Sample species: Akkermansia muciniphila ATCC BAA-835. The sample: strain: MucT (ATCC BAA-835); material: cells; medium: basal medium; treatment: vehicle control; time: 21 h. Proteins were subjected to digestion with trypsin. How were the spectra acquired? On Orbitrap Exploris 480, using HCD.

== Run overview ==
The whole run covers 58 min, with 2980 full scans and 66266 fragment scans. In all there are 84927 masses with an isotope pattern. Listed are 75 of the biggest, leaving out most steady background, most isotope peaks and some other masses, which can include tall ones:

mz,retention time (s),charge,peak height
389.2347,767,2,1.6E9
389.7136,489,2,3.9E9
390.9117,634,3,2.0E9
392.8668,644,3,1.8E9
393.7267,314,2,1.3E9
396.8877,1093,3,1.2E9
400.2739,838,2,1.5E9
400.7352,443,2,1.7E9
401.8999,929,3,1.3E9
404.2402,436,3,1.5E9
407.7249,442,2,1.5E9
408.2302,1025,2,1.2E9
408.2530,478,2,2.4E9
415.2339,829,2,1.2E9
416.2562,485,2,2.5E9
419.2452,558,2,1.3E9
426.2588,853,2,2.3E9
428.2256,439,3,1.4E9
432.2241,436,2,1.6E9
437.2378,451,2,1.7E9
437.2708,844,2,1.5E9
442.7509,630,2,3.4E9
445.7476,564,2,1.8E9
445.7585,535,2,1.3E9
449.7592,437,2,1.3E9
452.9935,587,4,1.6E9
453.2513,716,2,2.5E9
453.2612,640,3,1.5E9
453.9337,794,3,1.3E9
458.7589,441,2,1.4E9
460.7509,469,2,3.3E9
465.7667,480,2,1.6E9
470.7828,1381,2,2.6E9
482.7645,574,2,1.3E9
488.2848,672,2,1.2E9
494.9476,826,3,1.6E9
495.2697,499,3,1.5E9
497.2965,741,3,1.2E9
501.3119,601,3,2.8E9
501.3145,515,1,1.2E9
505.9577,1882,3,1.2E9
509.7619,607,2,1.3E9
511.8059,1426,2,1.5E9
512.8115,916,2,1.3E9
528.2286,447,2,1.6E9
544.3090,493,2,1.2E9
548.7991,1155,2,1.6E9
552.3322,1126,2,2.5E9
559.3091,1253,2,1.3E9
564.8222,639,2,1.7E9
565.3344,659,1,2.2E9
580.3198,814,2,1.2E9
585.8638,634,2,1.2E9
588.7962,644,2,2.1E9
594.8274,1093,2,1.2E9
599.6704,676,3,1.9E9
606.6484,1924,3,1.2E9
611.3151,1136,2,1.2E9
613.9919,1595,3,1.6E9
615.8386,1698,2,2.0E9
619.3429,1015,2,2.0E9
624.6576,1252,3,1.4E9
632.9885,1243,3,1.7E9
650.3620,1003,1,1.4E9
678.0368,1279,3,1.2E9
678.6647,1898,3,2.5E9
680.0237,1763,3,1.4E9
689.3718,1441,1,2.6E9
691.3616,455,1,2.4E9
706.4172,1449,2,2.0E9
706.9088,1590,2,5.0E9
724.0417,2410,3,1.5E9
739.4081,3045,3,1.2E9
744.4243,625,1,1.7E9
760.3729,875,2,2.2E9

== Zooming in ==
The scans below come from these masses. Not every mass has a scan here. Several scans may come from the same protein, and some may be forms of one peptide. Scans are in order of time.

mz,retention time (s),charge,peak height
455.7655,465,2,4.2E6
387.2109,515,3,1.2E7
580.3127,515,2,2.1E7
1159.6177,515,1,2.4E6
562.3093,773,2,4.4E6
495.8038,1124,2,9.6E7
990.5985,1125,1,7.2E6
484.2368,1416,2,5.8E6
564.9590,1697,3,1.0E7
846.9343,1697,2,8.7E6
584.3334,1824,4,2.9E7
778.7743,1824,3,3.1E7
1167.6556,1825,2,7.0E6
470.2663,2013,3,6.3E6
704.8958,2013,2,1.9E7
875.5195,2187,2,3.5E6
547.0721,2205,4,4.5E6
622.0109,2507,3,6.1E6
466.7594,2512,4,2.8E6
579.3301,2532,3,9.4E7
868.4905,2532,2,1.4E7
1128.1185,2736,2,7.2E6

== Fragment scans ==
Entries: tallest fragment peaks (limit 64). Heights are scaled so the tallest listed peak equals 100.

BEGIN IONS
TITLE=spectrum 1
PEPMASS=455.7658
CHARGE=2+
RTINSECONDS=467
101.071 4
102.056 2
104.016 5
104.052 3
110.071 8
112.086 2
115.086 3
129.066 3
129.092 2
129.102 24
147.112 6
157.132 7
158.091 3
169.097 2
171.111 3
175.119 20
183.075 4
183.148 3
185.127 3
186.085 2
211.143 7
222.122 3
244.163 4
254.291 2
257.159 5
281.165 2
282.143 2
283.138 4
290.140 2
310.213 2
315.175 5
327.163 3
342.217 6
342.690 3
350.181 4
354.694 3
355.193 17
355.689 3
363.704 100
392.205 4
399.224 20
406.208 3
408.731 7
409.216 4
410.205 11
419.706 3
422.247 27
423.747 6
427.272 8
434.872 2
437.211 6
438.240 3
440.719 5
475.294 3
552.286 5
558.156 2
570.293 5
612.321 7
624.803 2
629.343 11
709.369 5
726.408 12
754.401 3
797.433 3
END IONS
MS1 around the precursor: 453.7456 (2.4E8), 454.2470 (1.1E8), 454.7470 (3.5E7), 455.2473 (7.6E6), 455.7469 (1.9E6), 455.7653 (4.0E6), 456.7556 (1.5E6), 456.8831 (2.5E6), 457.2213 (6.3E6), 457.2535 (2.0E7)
Fragment assignments: 175.12 (y1 +R) | 629.34 (y5) | 315.18 (y5++) | 726.41 (y6 +P) | 363.70 (y6++) | 797.43 (y7 +A) | 399.22 (y7++) | 185.13 (b2 +IA) | 158.09 (y1-NH3) | 612.32 (y5-NH3) | 709.37 (y6-NH3) | 354.69 (y6-H2O++) | 355.19 (y6-NH3++) | 157.13 (a2) | 169.10 (AP internal) | 282.14 (PPS internal) | 552.29 (PPSNR internal) | 112.09 (imm(R-NH3))
Proposed peptides:
  IAPPSNRR: strong, 85%
Source protein: uroporphyrinogen-III C-methyltransferase (Amuc_0896, B2UQJ4)

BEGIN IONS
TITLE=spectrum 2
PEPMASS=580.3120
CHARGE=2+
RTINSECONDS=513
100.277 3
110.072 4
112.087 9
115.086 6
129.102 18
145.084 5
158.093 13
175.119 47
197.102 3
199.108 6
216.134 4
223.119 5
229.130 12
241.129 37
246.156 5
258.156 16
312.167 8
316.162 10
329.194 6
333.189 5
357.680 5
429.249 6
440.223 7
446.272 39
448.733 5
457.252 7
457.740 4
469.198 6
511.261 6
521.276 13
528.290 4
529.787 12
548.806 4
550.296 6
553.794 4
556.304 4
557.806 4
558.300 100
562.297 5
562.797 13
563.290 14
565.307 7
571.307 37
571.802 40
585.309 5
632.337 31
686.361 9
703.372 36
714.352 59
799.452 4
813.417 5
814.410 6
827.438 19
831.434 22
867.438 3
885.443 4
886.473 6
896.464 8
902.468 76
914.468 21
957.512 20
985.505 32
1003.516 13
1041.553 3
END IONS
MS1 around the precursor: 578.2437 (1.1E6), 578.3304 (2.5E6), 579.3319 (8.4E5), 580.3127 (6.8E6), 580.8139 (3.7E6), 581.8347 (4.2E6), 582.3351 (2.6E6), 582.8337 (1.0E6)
Fragment assignments: 175.12 (y1 +R) | 246.16 (y2 +A) | 333.19 (y3 +S) | 446.27 (y4 +L) | 632.34 (y6 +GE) | 703.37 (y7 +A) | 831.43 (y8 +Q) | 902.47 (y9 +A) | 529.79 (y10++ +R) | 258.16 (b2 +TR) | 329.19 (b3 +A) | 457.25 (b4 +Q) | 528.29 (b5 +A) | 585.31 (b6 +G) | 714.35 (b7 +E) | 357.68 (b7++) | 827.44 (b8 +L) | 914.47 (b9 +S) | 457.74 (b9++) | 985.51 (b10 +A) | 158.09 (y1-NH3) | 229.13 (y2-NH3) | 316.16 (y3-NH3) | 429.25 (y4-NH3) | 813.42 (y8-H2O) | 814.41 (y8-NH3) | 885.44 (y9-NH3) | 1041.55 (y10-NH3) | 521.28 (y10-NH3++) | 241.13 (b2-NH3) | 312.17 (b3-NH3) | 440.22 (b4-NH3) | 511.26 (b5-NH3) | 896.46 (b9-H2O) | 448.73 (b9-H2O++) | 686.36 (a7) | 886.47 (a9) | 957.51 (a10) | 571.31 (parent-H2O++) | 571.80 (parent-NH3++) | 112.09 (imm(R-NH3))
Proposed peptides:
  TRAQAGELSAR: very strong, 99%
Source protein: uroporphyrinogen-III C-methyltransferase (Amuc_0896, B2UQJ4)

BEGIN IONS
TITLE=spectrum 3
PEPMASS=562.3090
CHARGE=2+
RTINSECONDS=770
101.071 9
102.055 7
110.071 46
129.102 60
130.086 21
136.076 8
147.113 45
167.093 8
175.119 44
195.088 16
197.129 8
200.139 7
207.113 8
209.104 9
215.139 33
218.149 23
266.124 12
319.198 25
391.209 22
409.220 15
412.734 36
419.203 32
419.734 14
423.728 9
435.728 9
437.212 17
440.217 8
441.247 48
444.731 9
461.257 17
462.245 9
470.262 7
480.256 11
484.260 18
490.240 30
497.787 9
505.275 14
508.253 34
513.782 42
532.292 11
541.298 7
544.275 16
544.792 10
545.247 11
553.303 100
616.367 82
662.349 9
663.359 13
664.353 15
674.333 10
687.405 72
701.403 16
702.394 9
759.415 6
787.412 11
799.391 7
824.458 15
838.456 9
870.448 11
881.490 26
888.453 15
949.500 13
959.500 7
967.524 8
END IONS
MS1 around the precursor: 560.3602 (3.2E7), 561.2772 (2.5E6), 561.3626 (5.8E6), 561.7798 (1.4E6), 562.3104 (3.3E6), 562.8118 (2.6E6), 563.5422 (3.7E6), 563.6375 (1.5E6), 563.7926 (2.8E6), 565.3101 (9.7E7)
Fragment assignments: 147.11 (y1 +K) | 218.15 (y2 +A) | 319.20 (y3 +T) | 616.37 (y6 +PSI) | 687.41 (y7 +A) | 824.46 (y8 +H) | 412.73 (y8++) | 881.49 (y9 +G) | 441.25 (y9++) | 497.79 (y10++ +L) | 437.21 (b4) | 508.25 (b5 +A) | 129.10 (y1-H2O) | 130.09 (y1-NH3) | 200.14 (y2-H2O) | 419.20 (b4-H2O) | 490.24 (b5-H2O) | 674.33 (b7-H2O) | 787.41 (b8-H2O) | 888.45 (b9-H2O) | 444.73 (b9-H2O++) | 959.50 (b10-H2O) | 480.26 (b10-H2O++) | 102.06 (a1) | 215.14 (a2) | 409.22 (a4) | 553.30 (parent-H2O++) | 167.09 (GH-CO internal) | 195.09 (GH internal) | 209.10 (HA internal) | 266.12 (GHA internal) | 470.26 (PSITA internal) | 110.07 (imm(H))
Proposed peptides:
  ELGHAPSITAK: very strong, 99%
Source protein: uroporphyrinogen-III C-methyltransferase (Amuc_0896, B2UQJ4)

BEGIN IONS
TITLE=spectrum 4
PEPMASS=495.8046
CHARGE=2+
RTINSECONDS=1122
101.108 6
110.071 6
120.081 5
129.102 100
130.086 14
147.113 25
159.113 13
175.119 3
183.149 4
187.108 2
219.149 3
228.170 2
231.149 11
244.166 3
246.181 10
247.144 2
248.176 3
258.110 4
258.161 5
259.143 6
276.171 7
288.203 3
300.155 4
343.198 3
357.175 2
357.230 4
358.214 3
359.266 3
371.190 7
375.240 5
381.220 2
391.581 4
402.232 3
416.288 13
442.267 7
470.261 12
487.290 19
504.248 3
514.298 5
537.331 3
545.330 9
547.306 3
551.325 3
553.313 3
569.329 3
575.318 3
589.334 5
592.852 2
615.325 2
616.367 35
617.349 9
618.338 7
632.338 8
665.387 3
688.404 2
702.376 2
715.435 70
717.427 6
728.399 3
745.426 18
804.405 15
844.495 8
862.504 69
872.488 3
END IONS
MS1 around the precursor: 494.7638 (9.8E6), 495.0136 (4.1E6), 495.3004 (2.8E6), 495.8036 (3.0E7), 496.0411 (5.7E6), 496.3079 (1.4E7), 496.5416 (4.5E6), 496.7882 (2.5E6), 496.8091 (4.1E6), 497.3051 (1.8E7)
Fragment assignments: 147.11 (y1 +K) | 246.18 (y2 +V) | 359.27 (y3 +L) | 416.29 (y4 +G) | 545.33 (y5 +E) | 616.37 (y6 +A) | 715.44 (y7 +V) | 862.50 (y8 +F) | 276.17 (b2 +KF) | 375.24 (b3 +V) | 575.32 (b5 +AE) | 632.34 (b6 +G) | 745.43 (b7 +L) | 844.50 (b8 +V) | 129.10 (y1-H2O) | 130.09 (y1-NH3) | 228.17 (y2-H2O) | 258.16 (b2-H2O) | 259.14 (b2-NH3) | 357.23 (b3-H2O) | 358.21 (b3-NH3) | 728.40 (b7-NH3) | 101.11 (a1) | 248.18 (a2) | 717.43 (a7) | 487.29 (parent-NH3++) | 219.15 (FV-CO internal) | 247.14 (FV internal) | 258.11 (AEG internal) | 300.16 (VAE internal) | 357.18 (VAEG internal) | 120.08 (imm(F))
Proposed peptides:
  KFVAEGLVK: very strong, 99%
Source protein: uroporphyrinogen-III C-methyltransferase (Amuc_0896, B2UQJ4)

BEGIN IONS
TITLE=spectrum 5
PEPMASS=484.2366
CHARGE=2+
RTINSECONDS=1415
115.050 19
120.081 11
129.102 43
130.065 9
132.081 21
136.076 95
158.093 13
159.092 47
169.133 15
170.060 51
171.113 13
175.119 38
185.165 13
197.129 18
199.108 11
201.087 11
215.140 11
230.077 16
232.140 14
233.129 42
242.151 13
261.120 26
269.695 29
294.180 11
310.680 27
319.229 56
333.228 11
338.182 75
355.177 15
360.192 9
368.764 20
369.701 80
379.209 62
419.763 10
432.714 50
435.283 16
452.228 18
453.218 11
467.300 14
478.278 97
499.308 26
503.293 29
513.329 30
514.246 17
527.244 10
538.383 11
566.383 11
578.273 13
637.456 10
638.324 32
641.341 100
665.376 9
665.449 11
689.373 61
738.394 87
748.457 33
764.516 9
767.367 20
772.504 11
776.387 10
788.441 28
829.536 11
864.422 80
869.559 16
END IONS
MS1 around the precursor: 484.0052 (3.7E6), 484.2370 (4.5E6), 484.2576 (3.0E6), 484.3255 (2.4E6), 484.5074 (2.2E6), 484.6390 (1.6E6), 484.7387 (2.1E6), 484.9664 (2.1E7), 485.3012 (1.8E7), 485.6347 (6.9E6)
Fragment assignments: 175.12 (y1 +R) | 232.14 (y2 +G) | 379.21 (y3 +F) | 478.28 (y4 +V) | 641.34 (y5 +Y) | 738.39 (y6 +P) | 369.70 (y6++) | 115.05 (b2 +GG) | 230.08 (b3 +D) | 158.09 (y1-NH3) | 360.19 (PYV internal) | 120.08 (imm(F)) | 136.08 (imm(Y))
Proposed peptides:
  GGDPYVFGR: very strong, 99%
Source protein: uroporphyrinogen-III C-methyltransferase (Amuc_0896, B2UQJ4)
Likely also present: WGKPPVIGAYPEGKDYR/4 at m/z 484.01, with 338.18 (y2) | 638.32 (y5) | 665.38 (b6) | 767.37 (y6) | 864.42 (y7)

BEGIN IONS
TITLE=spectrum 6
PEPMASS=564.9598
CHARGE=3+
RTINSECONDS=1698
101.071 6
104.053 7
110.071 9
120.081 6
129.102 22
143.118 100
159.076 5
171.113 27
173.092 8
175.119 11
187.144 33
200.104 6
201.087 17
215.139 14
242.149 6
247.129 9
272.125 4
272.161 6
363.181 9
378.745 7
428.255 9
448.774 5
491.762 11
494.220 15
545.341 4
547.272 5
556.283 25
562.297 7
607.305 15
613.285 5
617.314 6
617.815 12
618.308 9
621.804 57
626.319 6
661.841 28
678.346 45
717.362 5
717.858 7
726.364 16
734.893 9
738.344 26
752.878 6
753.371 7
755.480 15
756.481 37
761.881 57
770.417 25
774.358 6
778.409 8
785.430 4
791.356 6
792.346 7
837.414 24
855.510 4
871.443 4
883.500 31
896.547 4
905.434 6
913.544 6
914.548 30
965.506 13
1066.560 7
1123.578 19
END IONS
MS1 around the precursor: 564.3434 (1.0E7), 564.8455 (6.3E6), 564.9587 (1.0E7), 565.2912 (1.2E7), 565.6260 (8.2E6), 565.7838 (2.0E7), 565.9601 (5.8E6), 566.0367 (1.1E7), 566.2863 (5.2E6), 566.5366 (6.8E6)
Fragment assignments: 175.12 (y1 +R) | 363.18 (y3 +GM) | 494.22 (y4 +M) | 607.31 (y5 +L) | 738.34 (y6 +M) | 837.41 (y7 +V) | 965.51 (y8 +K) | 1066.56 (y9 +T) | 1123.58 (y10 +G) | 562.30 (y10++) | 626.32 (y11++ +Q) | 661.84 (y12++ +A) | 726.36 (y13++ +E) | 761.88 (y14++ +A) | 171.11 (b2 +GI) | 242.15 (b3 +A) | 617.31 (y11-H2O++) | 617.82 (y11-NH3++) | 717.36 (y13-H2O++) | 752.88 (y14-H2O++) | 753.37 (y14-NH3++) | 143.12 (a2) | 159.08 (GT internal) | 173.09 (AE-CO internal) | 200.10 (AQ internal) | 201.09 (AE internal) | 272.13 (AEA internal) | 101.07 (imm(Q)) | 104.05 (imm(M)) | 717.86 (y13-H2O++ M+1)
Proposed peptides:
  GIAEAQGTKVMLMGMR: very strong, 99%
Source protein: uroporphyrinogen-III C-methyltransferase (Amuc_0896, B2UQJ4)
Likely also present: TLGTPIAISVR/2 at m/z 564.34, with 215.14 (b2) | 272.16 (b3) | 545.34 (y5) | 755.48 (y7) | 913.54 (y9)

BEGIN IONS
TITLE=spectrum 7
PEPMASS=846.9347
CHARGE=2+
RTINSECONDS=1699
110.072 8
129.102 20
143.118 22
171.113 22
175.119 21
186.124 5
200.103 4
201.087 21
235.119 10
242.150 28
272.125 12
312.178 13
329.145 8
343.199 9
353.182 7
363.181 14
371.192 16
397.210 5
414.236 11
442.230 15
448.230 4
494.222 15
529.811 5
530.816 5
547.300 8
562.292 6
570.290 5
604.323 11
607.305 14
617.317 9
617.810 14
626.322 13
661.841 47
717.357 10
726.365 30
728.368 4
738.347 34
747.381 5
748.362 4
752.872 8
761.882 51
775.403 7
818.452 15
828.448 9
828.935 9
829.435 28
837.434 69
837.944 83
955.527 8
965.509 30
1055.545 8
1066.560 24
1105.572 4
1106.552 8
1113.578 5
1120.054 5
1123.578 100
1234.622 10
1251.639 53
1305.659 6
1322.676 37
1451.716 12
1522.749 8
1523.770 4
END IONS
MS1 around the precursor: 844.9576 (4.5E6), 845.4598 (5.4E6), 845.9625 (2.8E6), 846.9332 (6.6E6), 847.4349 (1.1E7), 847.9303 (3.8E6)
Same neutral mass as scan 6, in a different charge state and at about the same time. Recurring here: that scan's y8, y9, y10, y10++, y11++, y12++, y13++ and y14++.
Fragment assignments: 175.12 (y1 +R) | 363.18 (y3 +GM) | 494.22 (y4 +M) | 607.31 (y5 +L) | 738.35 (y6 +M) | 965.51 (y8 +KV) | 1066.56 (y9 +T) | 1123.58 (y10 +G) | 562.29 (y10++) | 1251.64 (y11 +Q) | 626.32 (y11++) | 1322.68 (y12 +A) | 661.84 (y12++) | 1451.72 (y13 +E) | 726.37 (y13++) | 1522.75 (y14 +A) | 761.88 (y14++) | 171.11 (b2 +GI) | 242.15 (b3 +A) | 371.19 (b4 +E) | 442.23 (b5 +A) | 570.29 (b6 +Q) | 955.53 (b10) | 1105.57 (y10-H2O) | 1106.55 (y10-NH3) | 1234.62 (y11-NH3) | 617.32 (y11-H2O++) | 617.81 (y11-NH3++) | 1305.66 (y12-NH3) | 717.36 (y13-H2O++) | 752.87 (y14-H2O++) | 353.18 (b4-H2O) | 143.12 (a2) | 343.20 (a4) | 414.24 (a5) | 200.10 (AQ internal) | 201.09 (AE internal) | 272.13 (AEA internal) | 329.15 (EAQ internal)
Proposed peptides:
  GIAEAQGTKVMLMGMR: very strong, 99%
Source protein: uroporphyrinogen-III C-methyltransferase (Amuc_0896, B2UQJ4)

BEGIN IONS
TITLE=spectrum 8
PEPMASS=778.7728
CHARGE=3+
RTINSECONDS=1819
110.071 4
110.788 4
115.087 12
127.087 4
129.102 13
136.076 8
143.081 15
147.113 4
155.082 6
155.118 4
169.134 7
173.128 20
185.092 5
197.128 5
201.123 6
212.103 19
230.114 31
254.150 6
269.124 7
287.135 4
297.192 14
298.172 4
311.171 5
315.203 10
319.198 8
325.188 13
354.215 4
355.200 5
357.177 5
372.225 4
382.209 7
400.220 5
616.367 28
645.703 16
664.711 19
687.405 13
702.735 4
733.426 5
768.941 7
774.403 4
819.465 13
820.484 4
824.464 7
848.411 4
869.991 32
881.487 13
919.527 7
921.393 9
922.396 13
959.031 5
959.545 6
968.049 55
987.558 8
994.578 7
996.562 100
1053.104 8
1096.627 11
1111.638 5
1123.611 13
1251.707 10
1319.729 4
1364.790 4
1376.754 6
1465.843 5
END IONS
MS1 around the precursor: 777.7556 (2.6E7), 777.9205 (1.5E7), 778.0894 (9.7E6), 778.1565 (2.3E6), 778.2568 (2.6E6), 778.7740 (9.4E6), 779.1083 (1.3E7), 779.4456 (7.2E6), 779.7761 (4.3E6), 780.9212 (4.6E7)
Compared with scan 3, the neutral mass is about 1210.69 Da heavier. The peaks in common include scan 3's y1, y3, y6, y7, y8 and y9.
Fragment assignments: 147.11 (y1 +K) | 319.20 (y3 +TA) | 616.37 (y6 +PSI) | 687.41 (y7 +A) | 824.46 (y8 +H) | 881.49 (y9 +G) | 994.58 (y10 +L) | 1123.61 (y11 +E) | 1251.71 (y12 +K) | 1364.79 (y13 +L) | 1465.84 (y14 +T) | 733.43 (y14++) | 768.94 (y15++ +A) | 819.47 (y16++ +T) | 869.99 (y17++ +T) | 919.53 (y18++ +V) | 968.05 (y19++ +P) | 996.56 (y20++ +G) | 1053.10 (y21++ +I) | 1096.63 (y22++ +S) | 143.08 (b2 +AA) | 230.11 (b3 +S) | 400.22 (b5 +IG) | 129.10 (y1-H2O) | 201.12 (y2-NH3) | 959.55 (y19-NH3++) | 987.56 (y20-H2O++) | 212.10 (b3-H2O) | 325.19 (b4-H2O) | 382.21 (b5-H2O) | 115.09 (a2) | 372.23 (a5) | 127.09 (GP-CO internal) | 155.08 (GP internal) | 169.13 (PV-CO internal) | 185.09 (PS internal) | 197.13 (PV internal) | 254.15 (GPV internal) | 355.20 (SIGP internal) | 110.07 (imm(H))
Proposed peptides:
  AASIGPVTTATLKELGHAPSITAK: very strong, 99%
Source protein: uroporphyrinogen-III C-methyltransferase (Amuc_0896, B2UQJ4)

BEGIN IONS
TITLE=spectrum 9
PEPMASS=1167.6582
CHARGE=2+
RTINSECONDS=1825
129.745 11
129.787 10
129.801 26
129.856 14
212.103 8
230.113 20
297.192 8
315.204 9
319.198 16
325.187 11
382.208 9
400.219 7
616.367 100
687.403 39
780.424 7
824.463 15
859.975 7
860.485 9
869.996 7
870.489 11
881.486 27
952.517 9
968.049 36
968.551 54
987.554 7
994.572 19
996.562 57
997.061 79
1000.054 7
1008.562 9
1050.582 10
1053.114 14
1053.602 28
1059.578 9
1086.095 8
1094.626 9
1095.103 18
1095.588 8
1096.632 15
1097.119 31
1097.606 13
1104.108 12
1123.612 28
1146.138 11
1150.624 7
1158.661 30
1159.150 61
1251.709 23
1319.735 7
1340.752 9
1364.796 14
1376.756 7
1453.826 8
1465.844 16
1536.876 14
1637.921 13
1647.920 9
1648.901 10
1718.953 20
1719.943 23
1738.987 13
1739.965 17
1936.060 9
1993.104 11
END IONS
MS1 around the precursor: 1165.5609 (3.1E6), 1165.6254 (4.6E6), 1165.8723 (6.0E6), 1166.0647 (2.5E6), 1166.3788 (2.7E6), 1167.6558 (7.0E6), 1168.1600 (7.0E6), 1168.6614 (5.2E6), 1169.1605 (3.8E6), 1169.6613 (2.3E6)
Same neutral mass as scan 8, in a different charge state and at about the same time. Shared peaks include that scan's y12, y13, y14, y17++, y19++, y20++, y21++ and y22++.
Fragment assignments: 319.20 (y3 +TAK) | 616.37 (y6 +PSI) | 687.40 (y7 +A) | 824.46 (y8 +H) | 881.49 (y9 +G) | 994.57 (y10 +L) | 1123.61 (y11 +E) | 1251.71 (y12 +K) | 1364.80 (y13 +L) | 1465.84 (y14 +T) | 1536.88 (y15 +A) | 1637.92 (y16 +T) | 1738.99 (y17 +T) | 870.00 (y17++) | 968.05 (y19++ +PV) | 996.56 (y20++ +G) | 1053.11 (y21++ +I) | 1096.63 (y22++ +S) | 230.11 (b3 +AAS) | 400.22 (b5 +IG) | 1340.75 (b14) | 1453.83 (b15 +L) | 1647.92 (b17 +GH) | 1718.95 (b18 +A) | 859.98 (b18++) | 1008.56 (b21++ +PSI) | 987.55 (y20-H2O++) | 212.10 (b3-H2O) | 325.19 (b4-H2O) | 382.21 (b5-H2O) | 780.42 (b9-H2O) | 952.52 (b11-H2O) | 1000.05 (b21-NH3++) | 1050.58 (b22-NH3++) | 1086.10 (b23-NH3++) | 1158.66 (parent-H2O++) | 1159.15 (parent-NH3++) | 968.55 (y19++ M+1) | 997.06 (y20++ M+1) | 1719.94 (b18 M+1)
Proposed peptides:
  AASIGPVTTATLKELGHAPSITAK: very strong, 99%
Source protein: uroporphyrinogen-III C-methyltransferase (Amuc_0896, B2UQJ4)

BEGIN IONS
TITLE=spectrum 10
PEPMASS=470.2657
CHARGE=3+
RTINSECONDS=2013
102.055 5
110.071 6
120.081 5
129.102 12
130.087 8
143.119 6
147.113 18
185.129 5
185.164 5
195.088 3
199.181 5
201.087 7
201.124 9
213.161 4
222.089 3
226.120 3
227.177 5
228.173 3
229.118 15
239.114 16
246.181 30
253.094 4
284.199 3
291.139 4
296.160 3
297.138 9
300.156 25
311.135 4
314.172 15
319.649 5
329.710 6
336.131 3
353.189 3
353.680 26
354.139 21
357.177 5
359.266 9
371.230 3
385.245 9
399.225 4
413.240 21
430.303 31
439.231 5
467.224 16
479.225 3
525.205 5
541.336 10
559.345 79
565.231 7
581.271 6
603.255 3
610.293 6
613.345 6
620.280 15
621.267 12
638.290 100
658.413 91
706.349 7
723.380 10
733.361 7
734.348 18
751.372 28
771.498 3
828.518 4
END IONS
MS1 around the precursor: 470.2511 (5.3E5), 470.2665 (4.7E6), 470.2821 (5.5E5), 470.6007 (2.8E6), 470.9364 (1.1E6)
Fragment assignments: 147.11 (y1 +K) | 246.18 (y2 +V) | 359.27 (y3 +I) | 430.30 (y4 +A) | 559.35 (y5 +E) | 658.41 (y6 +V) | 329.71 (y6++) | 771.50 (y7 +L) | 828.52 (y8 +G) | 239.11 (b2 +TH) | 354.14 (b3 +D) | 467.22 (b4 +I) | 581.27 (b5 +N) | 291.14 (b5++) | 638.29 (b6 +G) | 319.65 (b6++) | 751.37 (b7 +L) | 129.10 (y1-H2O) | 130.09 (y1-NH3) | 228.17 (y2-H2O) | 541.34 (y5-H2O) | 336.13 (b3-H2O) | 620.28 (b6-H2O) | 621.27 (b6-NH3) | 311.14 (b6-NH3++) | 733.36 (b7-H2O) | 734.35 (b7-NH3) | 439.23 (a4) | 610.29 (a6) | 723.38 (a7) | 185.13 (AI internal) | 185.16 (LV-CO internal) | 201.09 (EA internal) | 201.12 (DI-CO internal) | 213.16 (LV internal) | 229.12 (DI internal) | 253.09 (HD internal) | 284.20 (AIV internal) | 296.16 (EAI-H2O internal) | 300.16 (VEA internal) | 314.17 (EAI internal) | 399.23 (GLVE internal) | 413.24 (LVEA internal) | 102.06 (imm(E)) | 110.07 (imm(H))
Proposed peptides:
  THDINGLVEAIVK: very strong, 99%
Source protein: uroporphyrinogen-III C-methyltransferase (Amuc_0896, B2UQJ4)

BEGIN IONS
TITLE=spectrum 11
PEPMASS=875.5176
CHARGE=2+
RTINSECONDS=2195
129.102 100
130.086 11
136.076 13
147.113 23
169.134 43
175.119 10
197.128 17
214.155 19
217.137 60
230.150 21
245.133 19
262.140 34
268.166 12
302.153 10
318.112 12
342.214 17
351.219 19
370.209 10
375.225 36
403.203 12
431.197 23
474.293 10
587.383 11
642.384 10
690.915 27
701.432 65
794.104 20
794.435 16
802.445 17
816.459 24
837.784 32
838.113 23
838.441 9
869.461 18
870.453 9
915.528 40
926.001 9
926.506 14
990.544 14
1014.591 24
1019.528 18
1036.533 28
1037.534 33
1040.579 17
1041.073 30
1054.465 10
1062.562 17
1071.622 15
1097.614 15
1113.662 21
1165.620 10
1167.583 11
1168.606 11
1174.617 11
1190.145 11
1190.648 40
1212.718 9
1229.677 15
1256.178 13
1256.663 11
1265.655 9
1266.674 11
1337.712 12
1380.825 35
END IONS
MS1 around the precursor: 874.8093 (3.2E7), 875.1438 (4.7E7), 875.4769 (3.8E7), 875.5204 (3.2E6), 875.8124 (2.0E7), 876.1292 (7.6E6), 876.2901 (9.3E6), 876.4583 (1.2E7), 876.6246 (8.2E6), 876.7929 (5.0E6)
Fragment assignments: 175.12 (y1 +R) | 802.45 (y7) | 915.53 (y8 +I) | 1014.59 (y9 +V) | 1113.66 (y10 +V) | 1212.72 (y11 +V) | 642.38 (y12++ +A) | 1380.83 (y13 +P) | 690.92 (y13++) | 370.21 (b5) | 214.16 (a3) | 342.21 (a5)
Proposed peptides:
  AGLGAPAVVVIGDVVKER: strong, 90%
Source protein: uroporphyrinogen-III C-methyltransferase (Amuc_0896, B2UQJ4)
Likely also present: IMGEITKITEGIATKGNYDLVLDK/3 at m/z 874.81, with 147.11 (y1) | 245.13 (b2) | 262.14 (y2) | 302.15 (b3) | 375.23 (y3) | 431.20 (b4) | 474.29 (y4) | 1036.53 (y9)

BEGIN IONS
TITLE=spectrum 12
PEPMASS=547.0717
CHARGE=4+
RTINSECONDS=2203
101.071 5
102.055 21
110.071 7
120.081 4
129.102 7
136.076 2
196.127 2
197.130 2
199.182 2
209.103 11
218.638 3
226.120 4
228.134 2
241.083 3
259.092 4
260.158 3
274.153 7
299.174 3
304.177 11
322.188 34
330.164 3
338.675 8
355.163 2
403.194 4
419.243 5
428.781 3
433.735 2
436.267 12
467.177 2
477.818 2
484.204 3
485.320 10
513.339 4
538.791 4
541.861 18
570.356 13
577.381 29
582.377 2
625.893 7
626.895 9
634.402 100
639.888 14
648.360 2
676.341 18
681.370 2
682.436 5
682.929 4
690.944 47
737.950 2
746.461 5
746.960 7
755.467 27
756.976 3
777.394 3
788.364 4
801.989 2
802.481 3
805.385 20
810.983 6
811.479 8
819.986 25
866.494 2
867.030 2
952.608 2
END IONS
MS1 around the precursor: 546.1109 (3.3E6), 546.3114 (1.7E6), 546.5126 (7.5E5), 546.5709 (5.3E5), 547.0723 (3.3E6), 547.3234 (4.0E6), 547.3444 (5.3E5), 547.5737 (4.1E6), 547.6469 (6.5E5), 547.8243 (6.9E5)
Fragment assignments: 428.78 (y8++) | 485.32 (y9++ +L) | 541.86 (y10++ +L) | 577.38 (y11++ +A) | 634.40 (y12++ +N) | 690.94 (y13++ +I) | 755.47 (y14++ +E) | 819.99 (y15++ +E) | 209.10 (b2 +HA) | 322.19 (b3 +L) | 419.24 (b4 +P) | 274.15 (b5++ +Q) | 676.34 (b6 +E) | 338.68 (b6++) | 805.39 (b7 +E) | 403.19 (b7++) | 129.10 (y1-H2O) | 952.61 (y9-NH3) | 625.89 (y12-NH3++) | 682.44 (y13-NH3++) | 746.46 (y14-H2O++) | 810.98 (y15-H2O++) | 811.48 (y15-NH3++) | 304.18 (b3-H2O) | 330.16 (b6-NH3++) | 788.36 (b7-NH3) | 777.39 (a7) | 226.12 (PQ internal) | 228.13 (IN internal) | 241.08 (EE-H2O internal) | 259.09 (EE internal) | 299.17 (INA internal) | 355.16 (PQE internal) | 484.20 (PQEE internal) | 101.07 (imm(Q)) | 102.06 (imm(E)) | 110.07 (imm(H)) | 746.96 (y14-H2O++ M+1)
Proposed peptides:
  HALPQEEINALLVRLGRAGK: very strong, 99%
Source protein: uroporphyrinogen-III C-methyltransferase (Amuc_0896, B2UQJ4)

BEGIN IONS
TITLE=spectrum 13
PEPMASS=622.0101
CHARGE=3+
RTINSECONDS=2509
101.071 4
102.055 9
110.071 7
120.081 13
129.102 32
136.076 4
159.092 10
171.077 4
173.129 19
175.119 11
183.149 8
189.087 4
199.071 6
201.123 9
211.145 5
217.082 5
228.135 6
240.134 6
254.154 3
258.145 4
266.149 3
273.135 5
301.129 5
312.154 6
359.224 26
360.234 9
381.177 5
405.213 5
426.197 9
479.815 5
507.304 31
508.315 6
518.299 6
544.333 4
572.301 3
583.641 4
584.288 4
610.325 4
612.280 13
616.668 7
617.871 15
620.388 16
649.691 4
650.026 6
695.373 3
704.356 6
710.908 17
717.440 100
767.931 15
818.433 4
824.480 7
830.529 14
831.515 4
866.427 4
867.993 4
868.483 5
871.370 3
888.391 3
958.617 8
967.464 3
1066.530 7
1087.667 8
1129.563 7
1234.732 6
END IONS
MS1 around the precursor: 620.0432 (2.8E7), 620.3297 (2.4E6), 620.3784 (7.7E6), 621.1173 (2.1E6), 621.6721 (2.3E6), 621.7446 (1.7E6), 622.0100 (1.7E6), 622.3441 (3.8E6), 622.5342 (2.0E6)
Fragment assignments: 175.12 (y1 +R) | 360.23 (y3 +GK) | 507.30 (y4 +F) | 254.15 (y4++) | 620.39 (y5 +L) | 717.44 (y6 +P) | 359.22 (y6++) | 830.53 (y7 +L) | 958.62 (y8 +K) | 479.82 (y8++) | 1087.67 (y9 +E) | 544.33 (y9++) | 1234.73 (y10 +F) | 617.87 (y10++) | 710.91 (y11++ +W) | 767.93 (y12++ +N) | 824.48 (y13++ +L) | 867.99 (y14++ +S) | 217.08 (b2 +ES) | 199.07 (b2-H2O) | 312.15 (b3-H2O) | 426.20 (b4-H2O) | 612.28 (b5-H2O) | 888.39 (b7-H2O) | 1129.56 (b9-H2O) | 102.06 (a1) | 189.09 (a2) | 173.13 (SL-CO internal) | 183.15 (LP-CO internal) | 201.12 (SL internal) | 211.15 (LP internal) | 228.14 (LN internal) | 240.13 (EK-H2O internal) | 258.15 (EK internal) | 273.14 (NW-CO internal) | 301.13 (NW internal) | 405.21 (FEK internal) | 518.30 (FEKL internal) | 120.08 (imm(F)) | 159.09 (imm(W))
Proposed peptides:
  ESLNWFEKLPLFGKR: very strong, 99%
Source protein: uroporphyrinogen-III C-methyltransferase (Amuc_0896, B2UQJ4)

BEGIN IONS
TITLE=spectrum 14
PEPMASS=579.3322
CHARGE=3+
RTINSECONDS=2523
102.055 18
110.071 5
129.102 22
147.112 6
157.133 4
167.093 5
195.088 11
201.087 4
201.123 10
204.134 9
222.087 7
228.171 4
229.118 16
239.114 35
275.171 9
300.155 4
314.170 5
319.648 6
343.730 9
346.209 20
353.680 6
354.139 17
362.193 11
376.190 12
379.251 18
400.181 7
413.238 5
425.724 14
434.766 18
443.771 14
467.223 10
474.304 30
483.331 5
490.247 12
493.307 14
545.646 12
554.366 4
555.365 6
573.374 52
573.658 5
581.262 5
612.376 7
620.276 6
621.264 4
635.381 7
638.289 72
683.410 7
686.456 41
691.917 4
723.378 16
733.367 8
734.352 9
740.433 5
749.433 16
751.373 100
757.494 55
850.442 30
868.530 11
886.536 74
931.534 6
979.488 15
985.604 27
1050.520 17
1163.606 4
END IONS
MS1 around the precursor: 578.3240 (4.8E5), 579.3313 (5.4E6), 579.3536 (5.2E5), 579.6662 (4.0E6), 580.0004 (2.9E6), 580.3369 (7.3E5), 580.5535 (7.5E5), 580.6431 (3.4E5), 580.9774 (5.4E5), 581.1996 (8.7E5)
Compared with scan 10, this peptide measures about 327.20 Da heavier. Recurring here: that scan's b2, b3, b4, b5, b6, b6++, b7 and y1. Shifted by that mass: that scan's y2 to 573.37 (y6 here), y3 to 686.46 (y7 here), y4 to 757.49 (y8 here), y5 to 886.54 (y9 here), y6 to 985.60 (y10 here).
Fragment assignments: 147.11 (y1 +K) | 204.13 (y2 +G) | 275.17 (y3 +A) | 346.21 (y4 +A) | 474.30 (y5 +K) | 573.37 (y6 +V) | 686.46 (y7 +I) | 343.73 (y7++) | 757.49 (y8 +A) | 379.25 (y8++) | 886.54 (y9 +E) | 443.77 (y9++) | 985.60 (y10 +V) | 493.31 (y10++) | 635.38 (y13++ +NGL) | 691.92 (y14++ +I) | 749.43 (y15++ +D) | 545.65 (y16+++ +H) | 239.11 (b2 +TH) | 354.14 (b3 +D) | 467.22 (b4 +I) | 581.26 (b5 +N) | 638.29 (b6 +G) | 319.65 (b6++) | 751.37 (b7 +L) | 376.19 (b7++) | 850.44 (b8 +V) | 425.72 (b8++) | 979.49 (b9 +E) | 490.25 (b9++) | 1050.52 (b10 +A) | 1163.61 (b11 +I) | 129.10 (y1-H2O) | 868.53 (y9-H2O) | 434.77 (y9-H2O++) | 683.41 (y14-NH3++) | 740.43 (y15-H2O++) | 620.28 (b6-H2O) | 621.26 (b6-NH3) | 733.37 (b7-H2O) | 734.35 (b7-NH3) | 723.38 (a7) | 573.66 (parent-NH3+++) | 201.09 (EA internal) | 201.12 (DI-CO internal) | 228.17 (VK internal) | 229.12 (DI internal) | 300.16 (VEA internal) | 314.17 (EAI internal) | 400.18 (DING internal) | 413.24 (LVEA internal) | 102.06 (imm(E)) | 110.07 (imm(H))
Proposed peptides:
  THDINGLVEAIVKAAGK: very strong, 99%
Source protein: uroporphyrinogen-III C-methyltransferase (Amuc_0896, B2UQJ4)

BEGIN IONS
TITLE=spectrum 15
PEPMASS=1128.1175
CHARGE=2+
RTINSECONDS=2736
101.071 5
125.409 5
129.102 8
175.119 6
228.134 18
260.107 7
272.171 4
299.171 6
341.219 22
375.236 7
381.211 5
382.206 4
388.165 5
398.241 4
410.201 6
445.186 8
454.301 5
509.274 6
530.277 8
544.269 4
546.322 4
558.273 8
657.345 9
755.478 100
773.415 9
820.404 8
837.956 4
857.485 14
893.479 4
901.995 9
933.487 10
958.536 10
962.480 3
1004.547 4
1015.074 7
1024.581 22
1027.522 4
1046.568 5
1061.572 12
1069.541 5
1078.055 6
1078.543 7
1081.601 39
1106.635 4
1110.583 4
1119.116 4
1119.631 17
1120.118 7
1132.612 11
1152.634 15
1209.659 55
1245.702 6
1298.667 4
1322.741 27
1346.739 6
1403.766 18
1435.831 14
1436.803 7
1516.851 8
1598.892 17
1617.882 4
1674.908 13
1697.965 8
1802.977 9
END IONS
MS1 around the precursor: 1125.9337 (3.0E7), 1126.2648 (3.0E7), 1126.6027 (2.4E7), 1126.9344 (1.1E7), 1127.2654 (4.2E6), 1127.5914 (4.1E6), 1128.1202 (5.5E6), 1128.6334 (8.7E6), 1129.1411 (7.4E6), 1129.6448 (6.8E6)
Fragment assignments: 175.12 (y1 +R) | 375.24 (y3 +TV) | 755.48 (y7) | 1024.58 (y10 +PGD) | 1081.60 (y11 +G) | 1152.63 (y12 +A) | 1209.66 (y13 +G) | 1322.74 (y14 +L) | 1435.83 (y15 +L) | 1598.89 (y16 +Y) | 1697.97 (y17 +V) | 260.11 (b2 +MQ) | 388.17 (b3 +Q) | 445.19 (b4 +G) | 558.27 (b5 +I) | 657.35 (b6 +V) | 820.40 (b7 +Y) | 933.49 (b8 +L) | 1046.57 (b9 +L) | 530.28 (a5) | 1119.12 (parent-H2O++) | 299.17 (QGI internal) | 398.24 (QGIV internal) | 101.07 (imm(Q))
Proposed peptides:
  MQQGIVYLLGAGPGDPGLITVR: very strong, 99%
Source protein: uroporphyrinogen-III C-methyltransferase (Amuc_0896, B2UQJ4)

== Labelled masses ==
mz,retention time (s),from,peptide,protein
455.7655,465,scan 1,IAPPSNRR,uroporphyrinogen-III C-methyltransferase (B2UQJ4)
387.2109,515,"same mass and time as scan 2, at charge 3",TRAQAGELSAR,uroporphyrinogen-III C-methyltransferase (B2UQJ4)
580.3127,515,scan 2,TRAQAGELSAR,uroporphyrinogen-III C-methyltransferase (B2UQJ4)
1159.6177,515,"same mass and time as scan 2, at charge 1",TRAQAGELSAR,uroporphyrinogen-III C-methyltransferase (B2UQJ4)
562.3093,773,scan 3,ELGHAPSITAK,uroporphyrinogen-III C-methyltransferase (B2UQJ4)
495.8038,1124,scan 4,KFVAEGLVK,uroporphyrinogen-III C-methyltransferase (B2UQJ4)
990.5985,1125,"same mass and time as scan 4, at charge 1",KFVAEGLVK,uroporphyrinogen-III C-methyltransferase (B2UQJ4)
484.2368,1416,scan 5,GGDPYVFGR,uroporphyrinogen-III C-methyltransferase (B2UQJ4)
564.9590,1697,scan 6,GIAEAQGTKVMLMGMR,uroporphyrinogen-III C-methyltransferase (B2UQJ4)
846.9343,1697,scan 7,GIAEAQGTKVMLMGMR,uroporphyrinogen-III C-methyltransferase (B2UQJ4)
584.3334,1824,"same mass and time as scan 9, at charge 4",AASIGPVTTATLKELGHAPSITAK,uroporphyrinogen-III C-methyltransferase (B2UQJ4)
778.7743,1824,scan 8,AASIGPVTTATLKELGHAPSITAK,uroporphyrinogen-III C-methyltransferase (B2UQJ4)
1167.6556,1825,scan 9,AASIGPVTTATLKELGHAPSITAK,uroporphyrinogen-III C-methyltransferase (B2UQJ4)
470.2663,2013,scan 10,THDINGLVEAIVK,uroporphyrinogen-III C-methyltransferase (B2UQJ4)
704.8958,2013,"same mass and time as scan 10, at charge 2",THDINGLVEAIVK,uroporphyrinogen-III C-methyltransferase (B2UQJ4)
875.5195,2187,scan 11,AGLGAPAVVVIGDVVKER,uroporphyrinogen-III C-methyltransferase (B2UQJ4)
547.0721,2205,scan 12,HALPQEEINALLVRLGRAGK,uroporphyrinogen-III C-methyltransferase (B2UQJ4)
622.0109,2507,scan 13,ESLNWFEKLPLFGKR,uroporphyrinogen-III C-methyltransferase (B2UQJ4)
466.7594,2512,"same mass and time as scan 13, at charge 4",ESLNWFEKLPLFGKR,uroporphyrinogen-III C-methyltransferase (B2UQJ4)
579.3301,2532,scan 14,THDINGLVEAIVKAAGK,uroporphyrinogen-III C-methyltransferase (B2UQJ4)
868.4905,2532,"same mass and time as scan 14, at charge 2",THDINGLVEAIVKAAGK,uroporphyrinogen-III C-methyltransferase (B2UQJ4)
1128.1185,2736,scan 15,MQQGIVYLLGAGPGDPGLITVR,uroporphyrinogen-III C-methyltransferase (B2UQJ4)

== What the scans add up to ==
- Scans 1, 2, 3, 4, 5, 6, 7, 8, 9, 10, 11, 12, 13, 14 and 15: 13 peptides of uroporphyrinogen-III C-methyltransferase (Amuc_0896, B2UQJ4). These scans cover residues 1-22, 63-82, 89-97, 161-176, 224-256, 262-272, 288-295, 364-372 and 466-506 of its 506 residues.